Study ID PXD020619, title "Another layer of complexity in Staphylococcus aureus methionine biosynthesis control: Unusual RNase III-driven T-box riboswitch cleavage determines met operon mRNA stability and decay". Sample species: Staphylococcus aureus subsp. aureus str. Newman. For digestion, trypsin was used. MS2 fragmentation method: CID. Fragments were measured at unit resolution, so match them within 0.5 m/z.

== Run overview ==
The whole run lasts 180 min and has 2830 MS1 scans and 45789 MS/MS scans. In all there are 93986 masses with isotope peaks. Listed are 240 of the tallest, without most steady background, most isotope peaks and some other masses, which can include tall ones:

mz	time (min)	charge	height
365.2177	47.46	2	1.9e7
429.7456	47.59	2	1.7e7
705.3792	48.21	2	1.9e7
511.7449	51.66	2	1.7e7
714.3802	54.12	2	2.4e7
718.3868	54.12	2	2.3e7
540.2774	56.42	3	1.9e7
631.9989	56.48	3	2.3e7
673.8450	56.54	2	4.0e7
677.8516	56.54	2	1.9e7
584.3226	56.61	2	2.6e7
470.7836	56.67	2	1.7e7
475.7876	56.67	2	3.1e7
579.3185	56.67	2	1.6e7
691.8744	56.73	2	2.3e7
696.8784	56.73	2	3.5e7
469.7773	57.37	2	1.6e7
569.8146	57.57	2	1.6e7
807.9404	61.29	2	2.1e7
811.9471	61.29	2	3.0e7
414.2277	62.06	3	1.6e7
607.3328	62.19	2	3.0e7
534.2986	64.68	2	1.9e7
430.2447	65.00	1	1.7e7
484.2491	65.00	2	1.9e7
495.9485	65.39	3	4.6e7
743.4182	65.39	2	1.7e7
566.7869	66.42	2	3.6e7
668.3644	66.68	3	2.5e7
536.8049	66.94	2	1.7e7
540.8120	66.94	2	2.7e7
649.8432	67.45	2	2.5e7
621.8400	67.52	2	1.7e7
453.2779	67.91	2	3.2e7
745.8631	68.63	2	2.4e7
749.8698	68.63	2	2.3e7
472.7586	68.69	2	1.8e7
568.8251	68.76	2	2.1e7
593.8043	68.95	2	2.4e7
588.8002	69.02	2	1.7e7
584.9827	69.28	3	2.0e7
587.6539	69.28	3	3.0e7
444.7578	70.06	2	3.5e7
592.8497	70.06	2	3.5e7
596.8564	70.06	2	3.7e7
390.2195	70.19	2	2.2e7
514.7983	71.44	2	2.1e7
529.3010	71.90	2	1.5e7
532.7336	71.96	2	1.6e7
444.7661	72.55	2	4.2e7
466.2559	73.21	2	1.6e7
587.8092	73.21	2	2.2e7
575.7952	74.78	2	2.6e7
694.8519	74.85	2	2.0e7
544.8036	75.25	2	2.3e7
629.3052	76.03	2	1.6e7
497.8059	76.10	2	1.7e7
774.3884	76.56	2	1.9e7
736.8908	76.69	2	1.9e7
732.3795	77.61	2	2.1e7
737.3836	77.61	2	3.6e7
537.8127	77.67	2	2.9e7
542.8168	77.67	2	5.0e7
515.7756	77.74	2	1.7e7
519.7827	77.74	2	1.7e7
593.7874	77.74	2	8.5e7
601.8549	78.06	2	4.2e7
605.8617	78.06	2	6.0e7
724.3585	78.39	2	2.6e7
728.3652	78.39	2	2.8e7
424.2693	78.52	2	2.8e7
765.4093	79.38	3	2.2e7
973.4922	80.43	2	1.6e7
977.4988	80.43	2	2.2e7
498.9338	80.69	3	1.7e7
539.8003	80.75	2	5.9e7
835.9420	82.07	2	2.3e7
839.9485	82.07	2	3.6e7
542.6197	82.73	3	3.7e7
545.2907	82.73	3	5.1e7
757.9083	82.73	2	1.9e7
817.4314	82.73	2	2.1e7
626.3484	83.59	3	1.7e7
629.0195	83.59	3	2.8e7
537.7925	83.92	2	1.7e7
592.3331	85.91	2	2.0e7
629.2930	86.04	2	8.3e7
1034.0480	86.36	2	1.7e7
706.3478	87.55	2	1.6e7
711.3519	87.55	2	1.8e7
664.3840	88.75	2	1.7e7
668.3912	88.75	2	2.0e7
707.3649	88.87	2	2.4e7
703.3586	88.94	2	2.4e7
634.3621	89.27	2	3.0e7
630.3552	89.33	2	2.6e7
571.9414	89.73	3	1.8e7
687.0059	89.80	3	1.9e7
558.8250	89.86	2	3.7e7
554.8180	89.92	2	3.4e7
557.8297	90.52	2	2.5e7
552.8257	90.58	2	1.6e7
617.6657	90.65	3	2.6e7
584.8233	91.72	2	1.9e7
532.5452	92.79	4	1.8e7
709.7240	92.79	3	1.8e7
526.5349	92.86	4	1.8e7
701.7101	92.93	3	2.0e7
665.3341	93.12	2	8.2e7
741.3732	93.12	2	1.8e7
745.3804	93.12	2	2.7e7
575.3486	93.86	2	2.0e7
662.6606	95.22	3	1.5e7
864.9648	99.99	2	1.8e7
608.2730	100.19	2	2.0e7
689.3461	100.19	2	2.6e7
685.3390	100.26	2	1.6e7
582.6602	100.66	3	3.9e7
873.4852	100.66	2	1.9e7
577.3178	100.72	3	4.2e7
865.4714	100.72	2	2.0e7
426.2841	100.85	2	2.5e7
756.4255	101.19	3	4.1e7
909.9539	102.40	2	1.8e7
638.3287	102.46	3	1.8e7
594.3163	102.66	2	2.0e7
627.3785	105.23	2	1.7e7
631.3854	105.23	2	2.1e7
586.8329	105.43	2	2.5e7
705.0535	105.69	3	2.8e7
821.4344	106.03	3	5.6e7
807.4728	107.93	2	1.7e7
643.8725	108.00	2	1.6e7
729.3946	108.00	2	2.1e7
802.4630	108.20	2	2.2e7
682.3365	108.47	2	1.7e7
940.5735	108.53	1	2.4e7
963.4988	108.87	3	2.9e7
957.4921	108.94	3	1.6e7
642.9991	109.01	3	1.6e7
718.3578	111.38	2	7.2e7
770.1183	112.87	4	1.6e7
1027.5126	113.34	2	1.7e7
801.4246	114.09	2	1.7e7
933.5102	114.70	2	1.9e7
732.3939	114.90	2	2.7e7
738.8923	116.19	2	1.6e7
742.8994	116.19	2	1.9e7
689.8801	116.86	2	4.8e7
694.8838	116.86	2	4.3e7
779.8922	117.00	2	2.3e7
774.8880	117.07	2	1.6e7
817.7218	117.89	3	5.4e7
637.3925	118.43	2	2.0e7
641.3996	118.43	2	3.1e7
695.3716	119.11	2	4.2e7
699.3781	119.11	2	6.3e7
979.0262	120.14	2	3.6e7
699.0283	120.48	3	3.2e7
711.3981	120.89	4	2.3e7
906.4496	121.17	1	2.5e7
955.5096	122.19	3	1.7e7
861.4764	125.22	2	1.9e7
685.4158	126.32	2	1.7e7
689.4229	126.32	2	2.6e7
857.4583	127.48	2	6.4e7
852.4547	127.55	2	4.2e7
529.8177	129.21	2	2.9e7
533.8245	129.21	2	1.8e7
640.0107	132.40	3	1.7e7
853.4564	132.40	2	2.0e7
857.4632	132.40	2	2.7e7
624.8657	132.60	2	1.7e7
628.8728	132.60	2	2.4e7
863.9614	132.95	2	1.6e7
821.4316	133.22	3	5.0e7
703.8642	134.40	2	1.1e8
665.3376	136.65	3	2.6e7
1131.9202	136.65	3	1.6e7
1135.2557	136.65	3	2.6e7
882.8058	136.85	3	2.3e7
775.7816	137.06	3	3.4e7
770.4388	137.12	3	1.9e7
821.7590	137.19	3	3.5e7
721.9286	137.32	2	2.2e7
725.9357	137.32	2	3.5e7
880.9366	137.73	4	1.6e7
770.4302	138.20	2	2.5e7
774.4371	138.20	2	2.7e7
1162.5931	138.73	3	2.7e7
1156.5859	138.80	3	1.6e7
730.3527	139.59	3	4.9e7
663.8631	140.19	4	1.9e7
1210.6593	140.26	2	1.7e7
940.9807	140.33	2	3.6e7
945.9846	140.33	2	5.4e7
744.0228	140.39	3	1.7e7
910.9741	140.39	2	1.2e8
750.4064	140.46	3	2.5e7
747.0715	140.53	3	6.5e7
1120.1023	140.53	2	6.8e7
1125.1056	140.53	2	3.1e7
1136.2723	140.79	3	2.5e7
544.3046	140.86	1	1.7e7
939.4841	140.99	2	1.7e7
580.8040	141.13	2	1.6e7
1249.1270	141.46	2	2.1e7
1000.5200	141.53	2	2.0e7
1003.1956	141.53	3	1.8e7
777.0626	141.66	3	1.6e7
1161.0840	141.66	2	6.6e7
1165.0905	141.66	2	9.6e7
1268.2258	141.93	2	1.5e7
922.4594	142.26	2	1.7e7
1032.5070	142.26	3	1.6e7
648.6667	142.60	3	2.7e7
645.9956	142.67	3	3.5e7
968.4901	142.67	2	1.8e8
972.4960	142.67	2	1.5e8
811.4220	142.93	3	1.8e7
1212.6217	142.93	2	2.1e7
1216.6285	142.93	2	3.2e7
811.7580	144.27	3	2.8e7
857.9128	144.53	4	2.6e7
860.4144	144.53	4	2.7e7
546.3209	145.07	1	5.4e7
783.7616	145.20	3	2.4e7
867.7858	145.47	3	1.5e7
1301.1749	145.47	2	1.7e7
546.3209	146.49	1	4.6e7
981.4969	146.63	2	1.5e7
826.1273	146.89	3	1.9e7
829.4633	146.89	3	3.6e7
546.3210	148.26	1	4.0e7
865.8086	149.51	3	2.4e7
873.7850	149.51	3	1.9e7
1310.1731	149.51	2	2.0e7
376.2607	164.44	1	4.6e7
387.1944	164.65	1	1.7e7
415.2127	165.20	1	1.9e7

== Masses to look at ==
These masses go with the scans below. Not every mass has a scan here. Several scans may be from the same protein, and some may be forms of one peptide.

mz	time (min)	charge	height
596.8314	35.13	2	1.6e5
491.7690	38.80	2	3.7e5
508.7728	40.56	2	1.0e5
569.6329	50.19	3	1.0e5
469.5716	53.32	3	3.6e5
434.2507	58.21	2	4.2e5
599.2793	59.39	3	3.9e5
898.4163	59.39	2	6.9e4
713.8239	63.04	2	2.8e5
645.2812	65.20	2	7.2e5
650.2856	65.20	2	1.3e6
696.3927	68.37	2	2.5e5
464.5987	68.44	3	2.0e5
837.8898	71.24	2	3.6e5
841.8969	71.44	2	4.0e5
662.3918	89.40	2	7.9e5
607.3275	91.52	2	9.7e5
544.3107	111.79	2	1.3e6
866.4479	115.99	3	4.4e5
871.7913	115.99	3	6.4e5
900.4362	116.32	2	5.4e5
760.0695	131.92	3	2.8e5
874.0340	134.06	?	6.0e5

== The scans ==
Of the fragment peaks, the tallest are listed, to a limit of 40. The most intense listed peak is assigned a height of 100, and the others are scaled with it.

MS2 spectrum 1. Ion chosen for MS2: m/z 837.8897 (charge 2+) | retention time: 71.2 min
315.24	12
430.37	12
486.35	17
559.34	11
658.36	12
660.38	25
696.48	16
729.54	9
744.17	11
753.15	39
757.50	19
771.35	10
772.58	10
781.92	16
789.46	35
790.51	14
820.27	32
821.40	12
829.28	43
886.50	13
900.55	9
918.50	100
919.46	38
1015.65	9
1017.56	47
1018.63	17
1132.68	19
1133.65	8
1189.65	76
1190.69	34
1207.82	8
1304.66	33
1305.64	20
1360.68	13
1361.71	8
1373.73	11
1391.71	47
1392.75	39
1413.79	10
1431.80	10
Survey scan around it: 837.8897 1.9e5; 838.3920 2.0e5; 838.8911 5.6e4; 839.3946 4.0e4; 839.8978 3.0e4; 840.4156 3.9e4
Candidate sequences:
1. LGISDGDVEETEDAPK | 99%
Peak identities: 918.50 = y(8)+; 1189.65 = y(11)+; 1017.56 = y(9)+; 1391.71 = y(13)+; 829.28 = precursor-H2O++; 753.15 = y(14)++; 1392.75 = y(13)+ 13C; 919.46 = y(8)+ 13C; 789.46 = y(7)+; 1190.69 = y(11)+ 13C; 1304.66 = y(12)+; 660.38 = y(6)+; 1305.64 = y(12)+ 13C; 1132.68 = y(10)+; 757.50 = b(8)+; 1018.63 = y(9)+ 13C; 486.35 = b(5)+; 696.48 = y(13)++; 790.51 = y(7)+ 13C; 1360.68 = b(13)+; 886.50 = b(9)+; 315.24 = y(3)+; 658.36 = b(7)+; 430.37 = y(4)+; 559.34 = y(5)+; 1373.73 = y(13)-H2O+; 1413.79 = b(14)-H2O+; 1431.80 = b(14)+; 772.58 = y(15)-H2O++; 771.35 = y(7)-H2O+; 1015.65 = b(10)+; 900.55 = y(8)-H2O+; 1133.65 = y(10)+ 13C; 1361.71 = b(13)+ 13C

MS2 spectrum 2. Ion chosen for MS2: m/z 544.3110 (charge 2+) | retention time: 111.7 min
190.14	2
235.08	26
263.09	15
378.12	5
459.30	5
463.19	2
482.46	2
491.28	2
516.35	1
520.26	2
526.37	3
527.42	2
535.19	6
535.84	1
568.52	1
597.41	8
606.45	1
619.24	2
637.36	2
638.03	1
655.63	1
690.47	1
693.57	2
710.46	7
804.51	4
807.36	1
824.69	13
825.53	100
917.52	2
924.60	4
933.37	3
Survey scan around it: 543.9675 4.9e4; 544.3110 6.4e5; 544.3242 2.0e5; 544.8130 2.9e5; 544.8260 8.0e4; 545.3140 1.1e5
Candidate sequences:
1. YVDLDTLLK[+8.0142] | 99%
Peak identities: 825.53 = y(7)+; 235.08 = a(2)+; 263.09 = b(2)+; 597.41 = y(5)+; 710.46 = y(6)+; 535.19 = precursor-H2O++; 378.12 = b(3)+; 924.60 = y(8)+; 482.46 = y(4)+; 491.28 = b(4)+

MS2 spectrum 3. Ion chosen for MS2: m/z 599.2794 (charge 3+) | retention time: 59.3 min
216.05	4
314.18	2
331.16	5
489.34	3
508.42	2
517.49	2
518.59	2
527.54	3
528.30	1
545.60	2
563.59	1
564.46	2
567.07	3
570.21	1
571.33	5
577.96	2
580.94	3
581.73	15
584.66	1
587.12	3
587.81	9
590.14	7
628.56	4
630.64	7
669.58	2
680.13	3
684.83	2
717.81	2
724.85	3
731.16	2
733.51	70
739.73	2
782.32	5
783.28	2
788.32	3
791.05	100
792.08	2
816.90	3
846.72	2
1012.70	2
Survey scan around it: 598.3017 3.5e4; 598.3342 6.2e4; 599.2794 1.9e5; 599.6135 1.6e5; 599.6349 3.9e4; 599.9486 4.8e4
Candidate sequences:
1. SQDPINGVSHSEWSSR[+10.0083] | 90%
Peak identities: 791.05 = y(14)++; 733.51 = y(13)++; 331.16 = b(3)+; 571.33 = y(10)++; 216.05 = b(2)+; 628.56 = y(11)++; 314.18 = b(3)-NH3+; 684.83 = y(12)++

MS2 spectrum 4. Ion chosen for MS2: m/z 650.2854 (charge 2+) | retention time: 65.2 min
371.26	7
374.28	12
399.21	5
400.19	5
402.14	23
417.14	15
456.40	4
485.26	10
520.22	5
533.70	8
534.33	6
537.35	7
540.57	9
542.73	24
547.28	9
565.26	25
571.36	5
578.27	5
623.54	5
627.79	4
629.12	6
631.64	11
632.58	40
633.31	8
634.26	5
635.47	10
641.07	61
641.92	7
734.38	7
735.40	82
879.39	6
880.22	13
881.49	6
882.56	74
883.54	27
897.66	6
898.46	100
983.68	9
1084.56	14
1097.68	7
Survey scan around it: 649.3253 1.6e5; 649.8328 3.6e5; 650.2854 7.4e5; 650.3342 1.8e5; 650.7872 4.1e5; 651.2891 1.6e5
Candidate sequences:
1. SGAWYSYNGER[+10.0083] | 99%
Peak identities: 898.46 = y(7)+; 735.40 = y(6)+; 641.07 = precursor-H2O++; 565.26 = b(5)+; 542.73 = y(8)++; 402.14 = b(4)+; 1084.56 = y(8)+; 374.28 = a(4)+; 485.26 = y(4)+; 547.28 = b(5)-H2O+; 371.26 = y(3)+; 537.35 = a(5)+; 881.49 = y(7)-NH3+; 578.27 = y(9)++

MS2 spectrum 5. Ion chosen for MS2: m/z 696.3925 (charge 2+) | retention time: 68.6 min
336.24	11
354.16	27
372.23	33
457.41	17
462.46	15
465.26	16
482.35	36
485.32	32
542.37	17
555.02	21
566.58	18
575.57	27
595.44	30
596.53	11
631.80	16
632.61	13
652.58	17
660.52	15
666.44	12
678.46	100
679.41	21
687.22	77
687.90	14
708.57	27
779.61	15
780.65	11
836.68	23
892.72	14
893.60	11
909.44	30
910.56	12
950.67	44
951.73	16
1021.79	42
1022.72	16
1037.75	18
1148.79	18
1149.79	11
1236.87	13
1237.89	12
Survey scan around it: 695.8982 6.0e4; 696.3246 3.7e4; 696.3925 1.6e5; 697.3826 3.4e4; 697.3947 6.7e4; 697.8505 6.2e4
Candidate sequences:
1. AGLQADQLLQQAK[+8.0142] | 99%
Peak identities: 687.22 = precursor-H2O++; 482.35 = y(4)+; 595.44 = y(5)+; 708.57 = y(6)+; 836.68 = y(7)+; 1148.79 = b(11)-H2O+; 465.26 = y(4)-NH3+; 1022.72 = y(9)+; 666.44 = b(7)-H2O+; 596.53 = y(5)+ 13C; 336.24 = y(3)-H2O+; 1149.79 = b(11)-H2O+ 13C

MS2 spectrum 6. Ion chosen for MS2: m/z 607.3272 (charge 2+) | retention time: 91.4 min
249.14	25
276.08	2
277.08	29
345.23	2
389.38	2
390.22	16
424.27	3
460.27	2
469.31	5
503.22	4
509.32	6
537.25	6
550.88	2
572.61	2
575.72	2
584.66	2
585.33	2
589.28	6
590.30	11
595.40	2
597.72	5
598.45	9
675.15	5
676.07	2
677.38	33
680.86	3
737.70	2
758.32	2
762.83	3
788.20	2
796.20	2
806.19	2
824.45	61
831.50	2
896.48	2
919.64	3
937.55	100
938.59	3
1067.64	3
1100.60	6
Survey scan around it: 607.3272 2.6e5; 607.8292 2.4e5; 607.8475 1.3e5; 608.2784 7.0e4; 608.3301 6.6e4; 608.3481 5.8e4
Candidate sequences:
1. IYLFSSNLEK | 99%
Peak identities: 937.55 = y(8)+; 824.45 = y(7)+; 677.38 = y(6)+; 277.08 = b(2)+; 249.14 = a(2)+; 390.22 = b(3)+; 590.30 = y(5)+; 598.45 = precursor-H2O++; 509.32 = a(4)+; 537.25 = b(4)+; 1100.60 = y(9)+; 469.31 = y(8)++; 503.22 = y(4)+; 919.64 = y(8)-H2O+; 1067.64 = b(9)+; 550.88 = y(9)++; 389.38 = y(3)+

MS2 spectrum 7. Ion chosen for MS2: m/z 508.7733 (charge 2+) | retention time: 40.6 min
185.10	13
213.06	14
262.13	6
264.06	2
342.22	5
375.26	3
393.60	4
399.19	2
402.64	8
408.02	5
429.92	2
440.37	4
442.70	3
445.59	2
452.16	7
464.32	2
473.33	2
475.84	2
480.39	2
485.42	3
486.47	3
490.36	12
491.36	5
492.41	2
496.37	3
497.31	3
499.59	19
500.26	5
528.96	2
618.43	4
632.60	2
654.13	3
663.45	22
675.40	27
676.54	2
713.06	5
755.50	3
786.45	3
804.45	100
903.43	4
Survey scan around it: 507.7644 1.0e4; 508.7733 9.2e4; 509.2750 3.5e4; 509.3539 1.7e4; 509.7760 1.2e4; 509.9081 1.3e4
Candidate sequences:
1. IVEGDQLSR | 99%
Peak identities: 804.45 = y(7)+; 675.40 = y(6)+; 499.59 = precursor-H2O++; 213.06 = b(2)+; 185.10 = a(2)+; 262.13 = y(2)+; 342.22 = b(3)+; 903.43 = y(8)+; 618.43 = y(5)+; 496.37 = b(5)-H2O+; 786.45 = y(7)-H2O+; 375.26 = y(3)+; 755.50 = b(7)+; 399.19 = b(4)+; 676.54 = y(6)+ 13C

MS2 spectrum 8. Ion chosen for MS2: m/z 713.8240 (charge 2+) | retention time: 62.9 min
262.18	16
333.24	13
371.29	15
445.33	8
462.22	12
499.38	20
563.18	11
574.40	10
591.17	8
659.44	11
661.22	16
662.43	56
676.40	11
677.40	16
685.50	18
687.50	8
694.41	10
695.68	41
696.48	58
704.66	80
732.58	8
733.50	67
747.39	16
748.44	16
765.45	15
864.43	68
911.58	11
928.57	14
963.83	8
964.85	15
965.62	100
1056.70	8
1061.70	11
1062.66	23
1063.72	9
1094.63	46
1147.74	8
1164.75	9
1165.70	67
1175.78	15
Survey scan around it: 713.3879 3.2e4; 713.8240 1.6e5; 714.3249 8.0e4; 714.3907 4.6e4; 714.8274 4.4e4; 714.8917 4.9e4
Candidate sequences:
1. FNAETMAYQTDK[+8.0142] | 99%
Peak identities: 965.62 = y(8)+; 704.66 = precursor-H2O++; 864.43 = y(7)+; 733.50 = y(6)+; 1165.70 = y(10)+; 662.43 = y(5)+; 1094.63 = y(9)+; 499.38 = y(4)+; 748.44 = b(7)-NH3+; 747.39 = b(7)-H2O+; 677.40 = b(6)-NH3+; 262.18 = b(2)+; 765.45 = b(7)+; 371.29 = y(3)+; 928.57 = b(8)+; 333.24 = b(3)+; 462.22 = b(4)+; 676.40 = b(6)-H2O+; 694.41 = b(6)+; 574.40 = y(10)-H2O++; 1056.70 = b(9)+; 445.33 = b(4)-NH3+; 1147.74 = y(10)-H2O+

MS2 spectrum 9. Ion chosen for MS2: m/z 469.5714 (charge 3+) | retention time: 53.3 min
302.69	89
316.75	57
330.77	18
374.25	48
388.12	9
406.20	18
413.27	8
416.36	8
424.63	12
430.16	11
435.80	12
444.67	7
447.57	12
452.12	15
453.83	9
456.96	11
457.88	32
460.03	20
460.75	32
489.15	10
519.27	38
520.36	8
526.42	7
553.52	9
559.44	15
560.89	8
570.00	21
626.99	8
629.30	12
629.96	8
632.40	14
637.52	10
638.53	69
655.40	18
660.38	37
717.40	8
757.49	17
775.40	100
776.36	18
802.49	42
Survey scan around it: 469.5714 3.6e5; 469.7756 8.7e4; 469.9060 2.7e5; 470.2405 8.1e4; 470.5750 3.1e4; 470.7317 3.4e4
Candidate sequences:
1. MHHLIDTEQFK[+8.0142] | 99%
Peak identities: 775.40 = y(6)+; 638.53 = y(10)++; 316.75 = b(5)++; 374.25 = b(6)++; 519.27 = b(4)+; 660.38 = y(5)+; 570.00 = y(9)++; 776.36 = y(6)+ 13C; 330.77 = y(5)++; 406.20 = b(3)+; 559.44 = y(4)+; 632.40 = b(5)+; 424.63 = b(7)++; 435.80 = y(7)-H2O++; 430.16 = y(3)+; 489.15 = b(8)++; 553.52 = b(9)++; 388.12 = y(6)++ or b(3)-H2O+; 626.99 = b(10)++; 520.36 = b(4)+ 13C; 413.27 = y(3)-NH3+; 444.67 = y(7)++

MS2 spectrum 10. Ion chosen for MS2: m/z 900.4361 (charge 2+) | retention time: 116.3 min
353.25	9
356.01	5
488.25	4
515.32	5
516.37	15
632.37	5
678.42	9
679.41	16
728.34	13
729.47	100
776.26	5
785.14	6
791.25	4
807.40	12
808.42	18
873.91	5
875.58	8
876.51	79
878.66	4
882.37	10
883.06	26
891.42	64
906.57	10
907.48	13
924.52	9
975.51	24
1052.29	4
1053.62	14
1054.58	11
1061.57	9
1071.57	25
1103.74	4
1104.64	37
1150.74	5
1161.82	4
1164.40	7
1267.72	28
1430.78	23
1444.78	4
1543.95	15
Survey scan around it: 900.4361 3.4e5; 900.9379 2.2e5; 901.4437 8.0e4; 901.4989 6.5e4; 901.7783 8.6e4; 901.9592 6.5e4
Candidate sequences:
1. QQIYYEVFPFEGNR[+10.0083] | 99%
Peak identities: 729.47 = y(6)+; 876.51 = y(7)+; 891.42 = precursor-H2O++; 1104.64 = y(9)+; 1267.72 = y(10)+; 1071.57 = b(8)+; 975.51 = y(8)+; 1430.78 = y(11)+; 808.42 = b(6)-NH3+; 679.41 = b(5)-NH3+; 516.37 = b(4)-NH3+; 1543.95 = y(12)+; 1053.62 = b(8)-H2O+; 907.48 = b(7)-NH3+; 807.40 = b(6)-H2O+; 906.57 = b(7)-H2O+; 924.52 = b(7)+; 678.42 = b(5)-H2O+; 353.25 = b(3)-NH3+; 632.37 = y(5)+; 515.32 = b(4)-H2O+; 1150.74 = b(9)-H2O+; 1444.78 = b(11)+; 488.25 = y(8)++

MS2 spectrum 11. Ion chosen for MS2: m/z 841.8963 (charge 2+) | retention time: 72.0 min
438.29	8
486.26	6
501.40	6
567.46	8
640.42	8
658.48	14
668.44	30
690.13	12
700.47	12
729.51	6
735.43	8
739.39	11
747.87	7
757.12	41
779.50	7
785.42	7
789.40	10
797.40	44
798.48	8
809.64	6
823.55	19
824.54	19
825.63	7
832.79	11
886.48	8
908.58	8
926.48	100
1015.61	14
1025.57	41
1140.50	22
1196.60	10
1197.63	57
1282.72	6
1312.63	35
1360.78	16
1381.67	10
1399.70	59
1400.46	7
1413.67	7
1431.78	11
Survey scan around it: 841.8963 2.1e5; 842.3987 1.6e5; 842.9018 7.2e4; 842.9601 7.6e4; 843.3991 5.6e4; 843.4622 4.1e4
Compared with scan 1, this peptide measures about 8.01 Da heavier. Recurring here: scan 1's b(5)+, b(7)+, b(9)+, b(10)+, b(13)+ and b(14)+. Moved by the same mass: scan 1's y(4)+ to 438.29, y(5)+ to 567.46, y(6)+ to 668.44, y(7)+ to 797.40, y(8)+ to 926.48.
Candidate sequences:
1. LGISDGDVEETEDAPK[+8.0142] | 99%
Peak identities: 926.48 = y(8)+; 1399.70 = y(13)+; 1197.63 = y(11)+; 797.40 = y(7)+; 1025.57 = y(9)+; 757.12 = y(14)++; 1312.63 = y(12)+; 668.44 = y(6)+; 1140.50 = y(10)+; 1360.78 = b(13)+; 1015.61 = b(10)+; 658.48 = b(7)+; 700.47 = y(13)++; 832.79 = precursor-H2O++; 739.39 = b(8)-H2O+; 1431.78 = b(14)+; 1381.67 = y(13)-H2O+; 908.58 = y(8)-H2O+; 567.46 = y(5)+; 640.42 = b(7)-H2O+; 798.48 = y(7)+ 13C; 438.29 = y(4)+; 886.48 = b(9)+; 747.87 = y(14)-H2O++; 779.50 = y(7)-H2O+; 1413.67 = b(14)-H2O+; 785.42 = y(15)++; 729.51 = a(8)+; 486.26 = b(5)+

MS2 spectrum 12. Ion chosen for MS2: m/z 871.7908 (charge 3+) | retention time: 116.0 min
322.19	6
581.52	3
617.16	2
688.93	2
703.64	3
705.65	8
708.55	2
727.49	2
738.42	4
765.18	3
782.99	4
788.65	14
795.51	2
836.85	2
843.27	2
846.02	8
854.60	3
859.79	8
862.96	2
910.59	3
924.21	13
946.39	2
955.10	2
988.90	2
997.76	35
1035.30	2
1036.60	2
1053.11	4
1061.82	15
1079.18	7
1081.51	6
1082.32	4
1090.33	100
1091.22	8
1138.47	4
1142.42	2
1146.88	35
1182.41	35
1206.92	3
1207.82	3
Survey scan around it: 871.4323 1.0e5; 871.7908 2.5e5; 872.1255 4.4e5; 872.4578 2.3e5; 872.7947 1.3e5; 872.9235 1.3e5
Candidate sequences:
1. SYALGQFEELNENNK[+8.0142]YPGLGLIK[+8.0142] | 80%
2. SYAIGQFEELNENNK[+8.0142]YPGLGLIK[+8.0142] | 10%
Peak identities for the first candidate: 1090.33 = y(19)++; 997.76 = y(17)++; 1146.88 = y(20)++; 1182.41 = y(21)++; 1061.82 = y(18)++; 788.65 = y(21)+++; 924.21 = y(16)++; 859.79 = y(15)++; 705.65 = y(7)+; 322.19 = b(3)+; 738.42 = y(13)++; 1138.47 = b(10)+; 955.10 = b(16)++; 617.16 = y(11)++

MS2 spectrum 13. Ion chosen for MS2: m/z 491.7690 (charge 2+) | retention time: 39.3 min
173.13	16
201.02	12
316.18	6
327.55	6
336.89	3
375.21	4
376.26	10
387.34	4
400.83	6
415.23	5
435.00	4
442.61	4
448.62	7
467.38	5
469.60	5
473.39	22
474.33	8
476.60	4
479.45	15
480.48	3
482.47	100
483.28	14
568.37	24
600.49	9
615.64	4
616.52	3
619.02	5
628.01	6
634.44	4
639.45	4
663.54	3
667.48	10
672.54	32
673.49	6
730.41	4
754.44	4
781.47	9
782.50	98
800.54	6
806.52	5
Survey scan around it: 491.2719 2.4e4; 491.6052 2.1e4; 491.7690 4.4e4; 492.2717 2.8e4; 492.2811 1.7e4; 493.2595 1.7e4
Candidate sequences:
1. SIDVTNTPK[+8.0142] | 99%
Peak identities: 482.47 = precursor-H2O++; 782.50 = y(7)+; 568.37 = y(5)+; 173.13 = a(2)+; 201.02 = b(2)+; 667.48 = y(6)+; 316.18 = b(3)+; 800.54 = a(8)+; 467.38 = y(4)+; 415.23 = b(4)+; 387.34 = a(4)+

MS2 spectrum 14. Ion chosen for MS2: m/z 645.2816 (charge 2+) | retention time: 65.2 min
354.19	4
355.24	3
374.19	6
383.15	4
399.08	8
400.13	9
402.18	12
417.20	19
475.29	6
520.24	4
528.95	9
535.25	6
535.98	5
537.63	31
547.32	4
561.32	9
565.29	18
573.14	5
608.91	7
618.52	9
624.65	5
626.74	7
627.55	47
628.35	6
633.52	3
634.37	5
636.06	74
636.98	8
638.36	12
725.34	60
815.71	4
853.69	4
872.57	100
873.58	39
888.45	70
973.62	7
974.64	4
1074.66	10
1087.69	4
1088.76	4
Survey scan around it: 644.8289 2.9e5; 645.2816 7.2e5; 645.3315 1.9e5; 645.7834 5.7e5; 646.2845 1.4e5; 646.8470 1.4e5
Compared with scan 4, the neutral mass is about 10.01 Da lighter. The peaks in common include scan 4's b(4)+ and b(5)+. Shifted by that mass, divided by the ion's charge: that scan's y(4)+ to 475.29, y(6)+ to 725.34, y(7)+ to 888.45, y(8)+ to 1074.66, y(8)++ to 537.63.
Candidate sequences:
1. SGAWYSYNGER | 99%
Peak identities: 636.06 = precursor-H2O++; 888.45 = y(7)+; 725.34 = y(6)+; 537.63 = y(8)++; 565.29 = b(5)+; 402.18 = b(4)+; 638.36 = y(5)+; 1074.66 = y(8)+; 528.95 = y(8)-H2O++; 475.29 = y(4)+; 374.19 = a(4)+; 634.37 = b(6)-H2O+; 354.19 = y(6)-H2O++; 547.32 = b(5)-H2O+

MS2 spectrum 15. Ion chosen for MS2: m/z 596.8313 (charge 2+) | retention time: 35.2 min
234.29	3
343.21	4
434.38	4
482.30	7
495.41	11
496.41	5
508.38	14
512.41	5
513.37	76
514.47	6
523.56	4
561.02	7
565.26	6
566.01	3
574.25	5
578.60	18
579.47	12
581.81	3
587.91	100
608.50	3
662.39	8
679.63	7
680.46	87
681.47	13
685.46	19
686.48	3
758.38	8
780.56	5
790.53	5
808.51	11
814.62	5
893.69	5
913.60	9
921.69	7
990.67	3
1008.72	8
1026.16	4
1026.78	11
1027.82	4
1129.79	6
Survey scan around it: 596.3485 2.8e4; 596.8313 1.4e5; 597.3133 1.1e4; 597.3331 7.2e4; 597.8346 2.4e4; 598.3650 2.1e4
Candidate sequences:
1. R[+10.0083]IVEGDQLSR[+10.0083] | 99%
Peak identities: 587.91 = precursor-H2O++; 680.46 = b(6)+; 513.37 = y(4)+; 685.46 = y(6)+; 508.38 = b(4)+; 681.47 = b(6)+ 13C; 495.41 = y(4)-H2O+; 808.51 = b(7)+; 1026.78 = y(9)+; 913.60 = y(8)+; 662.39 = b(6)-H2O+; 921.69 = b(8)+; 514.47 = y(4)+ 13C; 780.56 = a(7)+; 790.53 = b(7)-H2O+; 893.69 = a(8)+; 814.62 = y(7)+; 343.21 = y(6)++; 1027.82 = y(9)+ 13C; 990.67 = b(9)-H2O+; 686.48 = y(6)+ 13C

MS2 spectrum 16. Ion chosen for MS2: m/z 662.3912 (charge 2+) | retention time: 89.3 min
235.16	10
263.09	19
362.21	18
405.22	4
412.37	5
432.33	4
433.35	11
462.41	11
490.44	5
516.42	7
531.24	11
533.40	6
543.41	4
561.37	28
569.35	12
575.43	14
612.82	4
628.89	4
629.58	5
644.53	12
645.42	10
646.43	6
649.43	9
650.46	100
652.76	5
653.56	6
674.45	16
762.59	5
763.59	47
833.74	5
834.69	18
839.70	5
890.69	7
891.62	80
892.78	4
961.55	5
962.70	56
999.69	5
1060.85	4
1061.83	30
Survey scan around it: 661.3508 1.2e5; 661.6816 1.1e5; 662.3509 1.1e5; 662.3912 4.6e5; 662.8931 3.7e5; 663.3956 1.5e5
Candidate sequences:
1. VYVAGAIPEVGLK[+8.0142] | 99%
Peak identities: 650.46 = y(6)+; 891.62 = y(9)+; 962.70 = y(10)+; 763.59 = y(7)+; 1061.83 = y(11)+; 561.37 = b(6)+; 263.09 = b(2)+; 834.69 = y(8)+; 362.21 = b(3)+; 674.45 = b(7)+; 462.41 = a(5)+; 433.35 = b(4)+; 235.16 = a(2)+; 653.56 = precursor-H2O++; 533.40 = a(6)+; 999.69 = b(10)+; 490.44 = b(5)+; 405.22 = a(4)+; 892.78 = y(9)+ 13C; 543.41 = b(6)-H2O+

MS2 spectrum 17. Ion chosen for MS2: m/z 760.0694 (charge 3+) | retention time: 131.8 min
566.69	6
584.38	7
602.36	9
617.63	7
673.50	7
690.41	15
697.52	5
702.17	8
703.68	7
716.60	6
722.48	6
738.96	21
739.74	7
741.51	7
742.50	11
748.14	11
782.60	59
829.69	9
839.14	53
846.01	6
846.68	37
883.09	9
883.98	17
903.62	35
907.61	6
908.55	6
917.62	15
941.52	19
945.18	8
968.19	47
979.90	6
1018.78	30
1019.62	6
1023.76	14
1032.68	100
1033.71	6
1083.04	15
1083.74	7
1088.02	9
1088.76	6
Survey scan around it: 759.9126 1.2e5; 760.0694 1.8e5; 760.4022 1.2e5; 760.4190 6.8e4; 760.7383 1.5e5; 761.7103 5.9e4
Candidate sequences:
1. LTEEEISNETVAHLTEIITK[+8.0142] | 99%
Peak identities: 1032.68 = y(18)++; 782.60 = y(14)++; 839.14 = y(15)++; 968.19 = y(17)++; 903.62 = y(16)++; 738.96 = y(13)++; 1083.04 = y(19)++; 1023.76 = y(18)-H2O++; 602.36 = b(5)+; 617.63 = y(11)++

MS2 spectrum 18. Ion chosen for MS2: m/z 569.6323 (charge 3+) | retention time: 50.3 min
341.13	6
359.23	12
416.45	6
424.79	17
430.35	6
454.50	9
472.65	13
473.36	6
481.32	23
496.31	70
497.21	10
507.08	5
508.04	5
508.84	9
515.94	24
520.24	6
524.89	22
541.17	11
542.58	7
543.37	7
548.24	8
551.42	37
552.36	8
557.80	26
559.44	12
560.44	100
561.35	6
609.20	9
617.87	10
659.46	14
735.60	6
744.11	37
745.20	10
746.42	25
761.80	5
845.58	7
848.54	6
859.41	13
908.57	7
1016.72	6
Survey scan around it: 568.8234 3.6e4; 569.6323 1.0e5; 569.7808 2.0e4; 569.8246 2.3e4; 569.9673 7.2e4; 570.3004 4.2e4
Candidate sequences:
1. QNHVQLQISVSNSSR[+10.0083] | 99%
Peak identities: 560.44 = y(5)+; 746.42 = y(7)+; 515.94 = b(9)-H2O++; 481.32 = b(8)++; 524.89 = b(9)++; 424.79 = b(7)++; 659.46 = y(6)+; 472.65 = b(8)-H2O++ or b(8)-NH3++; 859.41 = y(8)+; 359.23 = y(3)+; 617.87 = b(11)++; 848.54 = b(7)+; 561.35 = y(5)+ 13C; 341.13 = y(3)-H2O+; 473.36 = y(4)+; 430.35 = y(8)++; 761.80 = b(14)++

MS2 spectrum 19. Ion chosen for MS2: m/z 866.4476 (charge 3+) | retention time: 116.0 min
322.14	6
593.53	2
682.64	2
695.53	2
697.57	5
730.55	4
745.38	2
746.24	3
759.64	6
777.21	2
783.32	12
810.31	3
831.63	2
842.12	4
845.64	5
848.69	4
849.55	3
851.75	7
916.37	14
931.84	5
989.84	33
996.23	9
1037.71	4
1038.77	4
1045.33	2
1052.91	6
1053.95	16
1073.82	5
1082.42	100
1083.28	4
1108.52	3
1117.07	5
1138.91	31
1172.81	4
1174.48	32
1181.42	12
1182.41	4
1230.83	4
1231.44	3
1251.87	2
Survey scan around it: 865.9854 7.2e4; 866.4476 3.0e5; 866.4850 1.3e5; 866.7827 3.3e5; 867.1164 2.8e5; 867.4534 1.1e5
Candidate sequences:
1. SYALGQFEELNENNKYPGLGLIK | 45%
2. SYAIGQFEELNENNKYPGLGLIK | 45%
Peak identities for the first candidate: 1082.42 = y(19)++; 989.84 = y(17)++; 1174.48 = y(21)++; 1138.91 = y(20)++; 1053.95 = y(18)++; 916.37 = y(16)++; 783.32 = y(21)+++; 851.75 = y(15)++; 322.14 = b(3)+; 697.57 = y(7)+; 730.55 = y(13)++

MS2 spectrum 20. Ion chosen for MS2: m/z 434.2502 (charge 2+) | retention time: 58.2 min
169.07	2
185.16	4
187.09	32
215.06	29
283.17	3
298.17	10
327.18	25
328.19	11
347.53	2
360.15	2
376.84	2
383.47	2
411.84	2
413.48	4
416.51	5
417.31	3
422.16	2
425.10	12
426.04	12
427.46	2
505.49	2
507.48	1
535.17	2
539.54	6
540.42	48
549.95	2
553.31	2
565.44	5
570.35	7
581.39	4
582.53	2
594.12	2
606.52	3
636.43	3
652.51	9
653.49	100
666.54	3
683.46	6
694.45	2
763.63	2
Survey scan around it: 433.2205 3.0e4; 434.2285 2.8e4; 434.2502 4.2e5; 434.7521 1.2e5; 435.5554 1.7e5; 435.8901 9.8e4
Candidate sequences:
1. DVINQLR[+10.0083] | 99%
Peak identities: 653.49 = y(5)+; 540.42 = y(4)+; 187.09 = a(2)+; 215.06 = b(2)+; 327.18 = y(5)++; 298.17 = y(2)+; 570.35 = b(5)+; 683.46 = b(6)+; 185.16 = y(1)+; 636.43 = y(5)-NH3+; 666.54 = b(6)-NH3+

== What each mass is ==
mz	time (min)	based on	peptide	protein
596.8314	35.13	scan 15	R[+10.0083]IVEGDQLSR[+10.0083]	SAV2305
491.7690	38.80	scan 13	SIDVTNTPK[+8.0142]	SAV2305
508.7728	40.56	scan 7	IVEGDQLSR	SAV2305
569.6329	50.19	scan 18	QNHVQLQISVSNSSR[+10.0083]	Haloacid dehalogenase-like hydrolase (A0A0H3K9Q4)
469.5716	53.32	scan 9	MHHLIDTEQFK[+8.0142]	SAV2305
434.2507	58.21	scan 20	DVINQLR[+10.0083]	Haloacid dehalogenase-like hydrolase (A0A0H3K9Q4)
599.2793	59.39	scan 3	SQDPINGVSHSEWSSR[+10.0083]	Haloacid dehalogenase-like hydrolase (A0A0H3K9Q4)
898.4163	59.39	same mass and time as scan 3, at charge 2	SQDPINGVSHSEWSSR[+10.0083]	Haloacid dehalogenase-like hydrolase (A0A0H3K9Q4)
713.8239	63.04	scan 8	FNAETMAYQTDK[+8.0142]	Haloacid dehalogenase-like hydrolase (A0A0H3K9Q4)
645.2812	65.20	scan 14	SGAWYSYNGER	recA
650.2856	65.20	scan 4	SGAWYSYNGER[+10.0083]	recA
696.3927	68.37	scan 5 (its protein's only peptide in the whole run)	AGLQADQLLQQAK[+8.0142]	Selenocysteine lyase (A0AAJ4YVS2) (rests on one peptide)
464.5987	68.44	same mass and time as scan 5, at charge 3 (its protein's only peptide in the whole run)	AGLQADQLLQQAK[+8.0142]	Selenocysteine lyase (A0AAJ4YVS2) (rests on one peptide)
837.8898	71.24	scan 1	LGISDGDVEETEDAPK	recA
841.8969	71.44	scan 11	LGISDGDVEETEDAPK[+8.0142]	recA
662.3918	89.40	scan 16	VYVAGAIPEVGLK[+8.0142]	SAV2305
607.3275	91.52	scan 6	IYLFSSNLEK	Haloacid dehalogenase-like hydrolase (A0A0H3K9Q4)
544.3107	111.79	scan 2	YVDLDTLLK[+8.0142]	SAV2305
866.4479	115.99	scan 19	SYALGQFEELNENNKYPGLGLIK (I or L uncertain)	Uncharacterized protein (A0A0H3KA49)
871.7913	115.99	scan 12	SYALGQFEELNENNK[+8.0142]YPGLGLIK[+8.0142] (I or L uncertain)	Uncharacterized protein (A0A0H3KA49)
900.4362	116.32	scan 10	QQIYYEVFPFEGNR[+10.0083]	Haloacid dehalogenase-like hydrolase (A0A0H3K9Q4)
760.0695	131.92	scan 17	LTEEEISNETVAHLTEIITK[+8.0142]	Uncharacterized protein (A0A0H3KA49)
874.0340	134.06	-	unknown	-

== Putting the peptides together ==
- Scans 1, 4, 11 and 14: 2 peptides of Protein RecA (recA, A6QGI4). These scans cover residues 286-296 and 326-341 of its 347 residues.
- Scans 2, 7, 9, 13, 15 and 16: 6 peptides of Putative 2-hydroxyacid dehydrogenase SAV2305 (SAV2305, Q99RW8). These scans cover residues 4-16, 89-97, 117-126, 190-198 and 213-223 of its 317 residues.
- Scans 3, 6, 8, 10, 18 and 20: 6 peptides of Haloacid dehalogenase-like hydrolase (NWMN_2054, A0A0H3K9Q4). These scans cover residues 28-34, 99-112, 128-143, 165-174 and 184-210 of its 285 residues.
- Scans 12, 17 and 19: 2 peptides of Uncharacterized protein (NWMN_0141, A0A0H3KA49). These scans cover residues 64-83 and 263-285 of its 307 residues.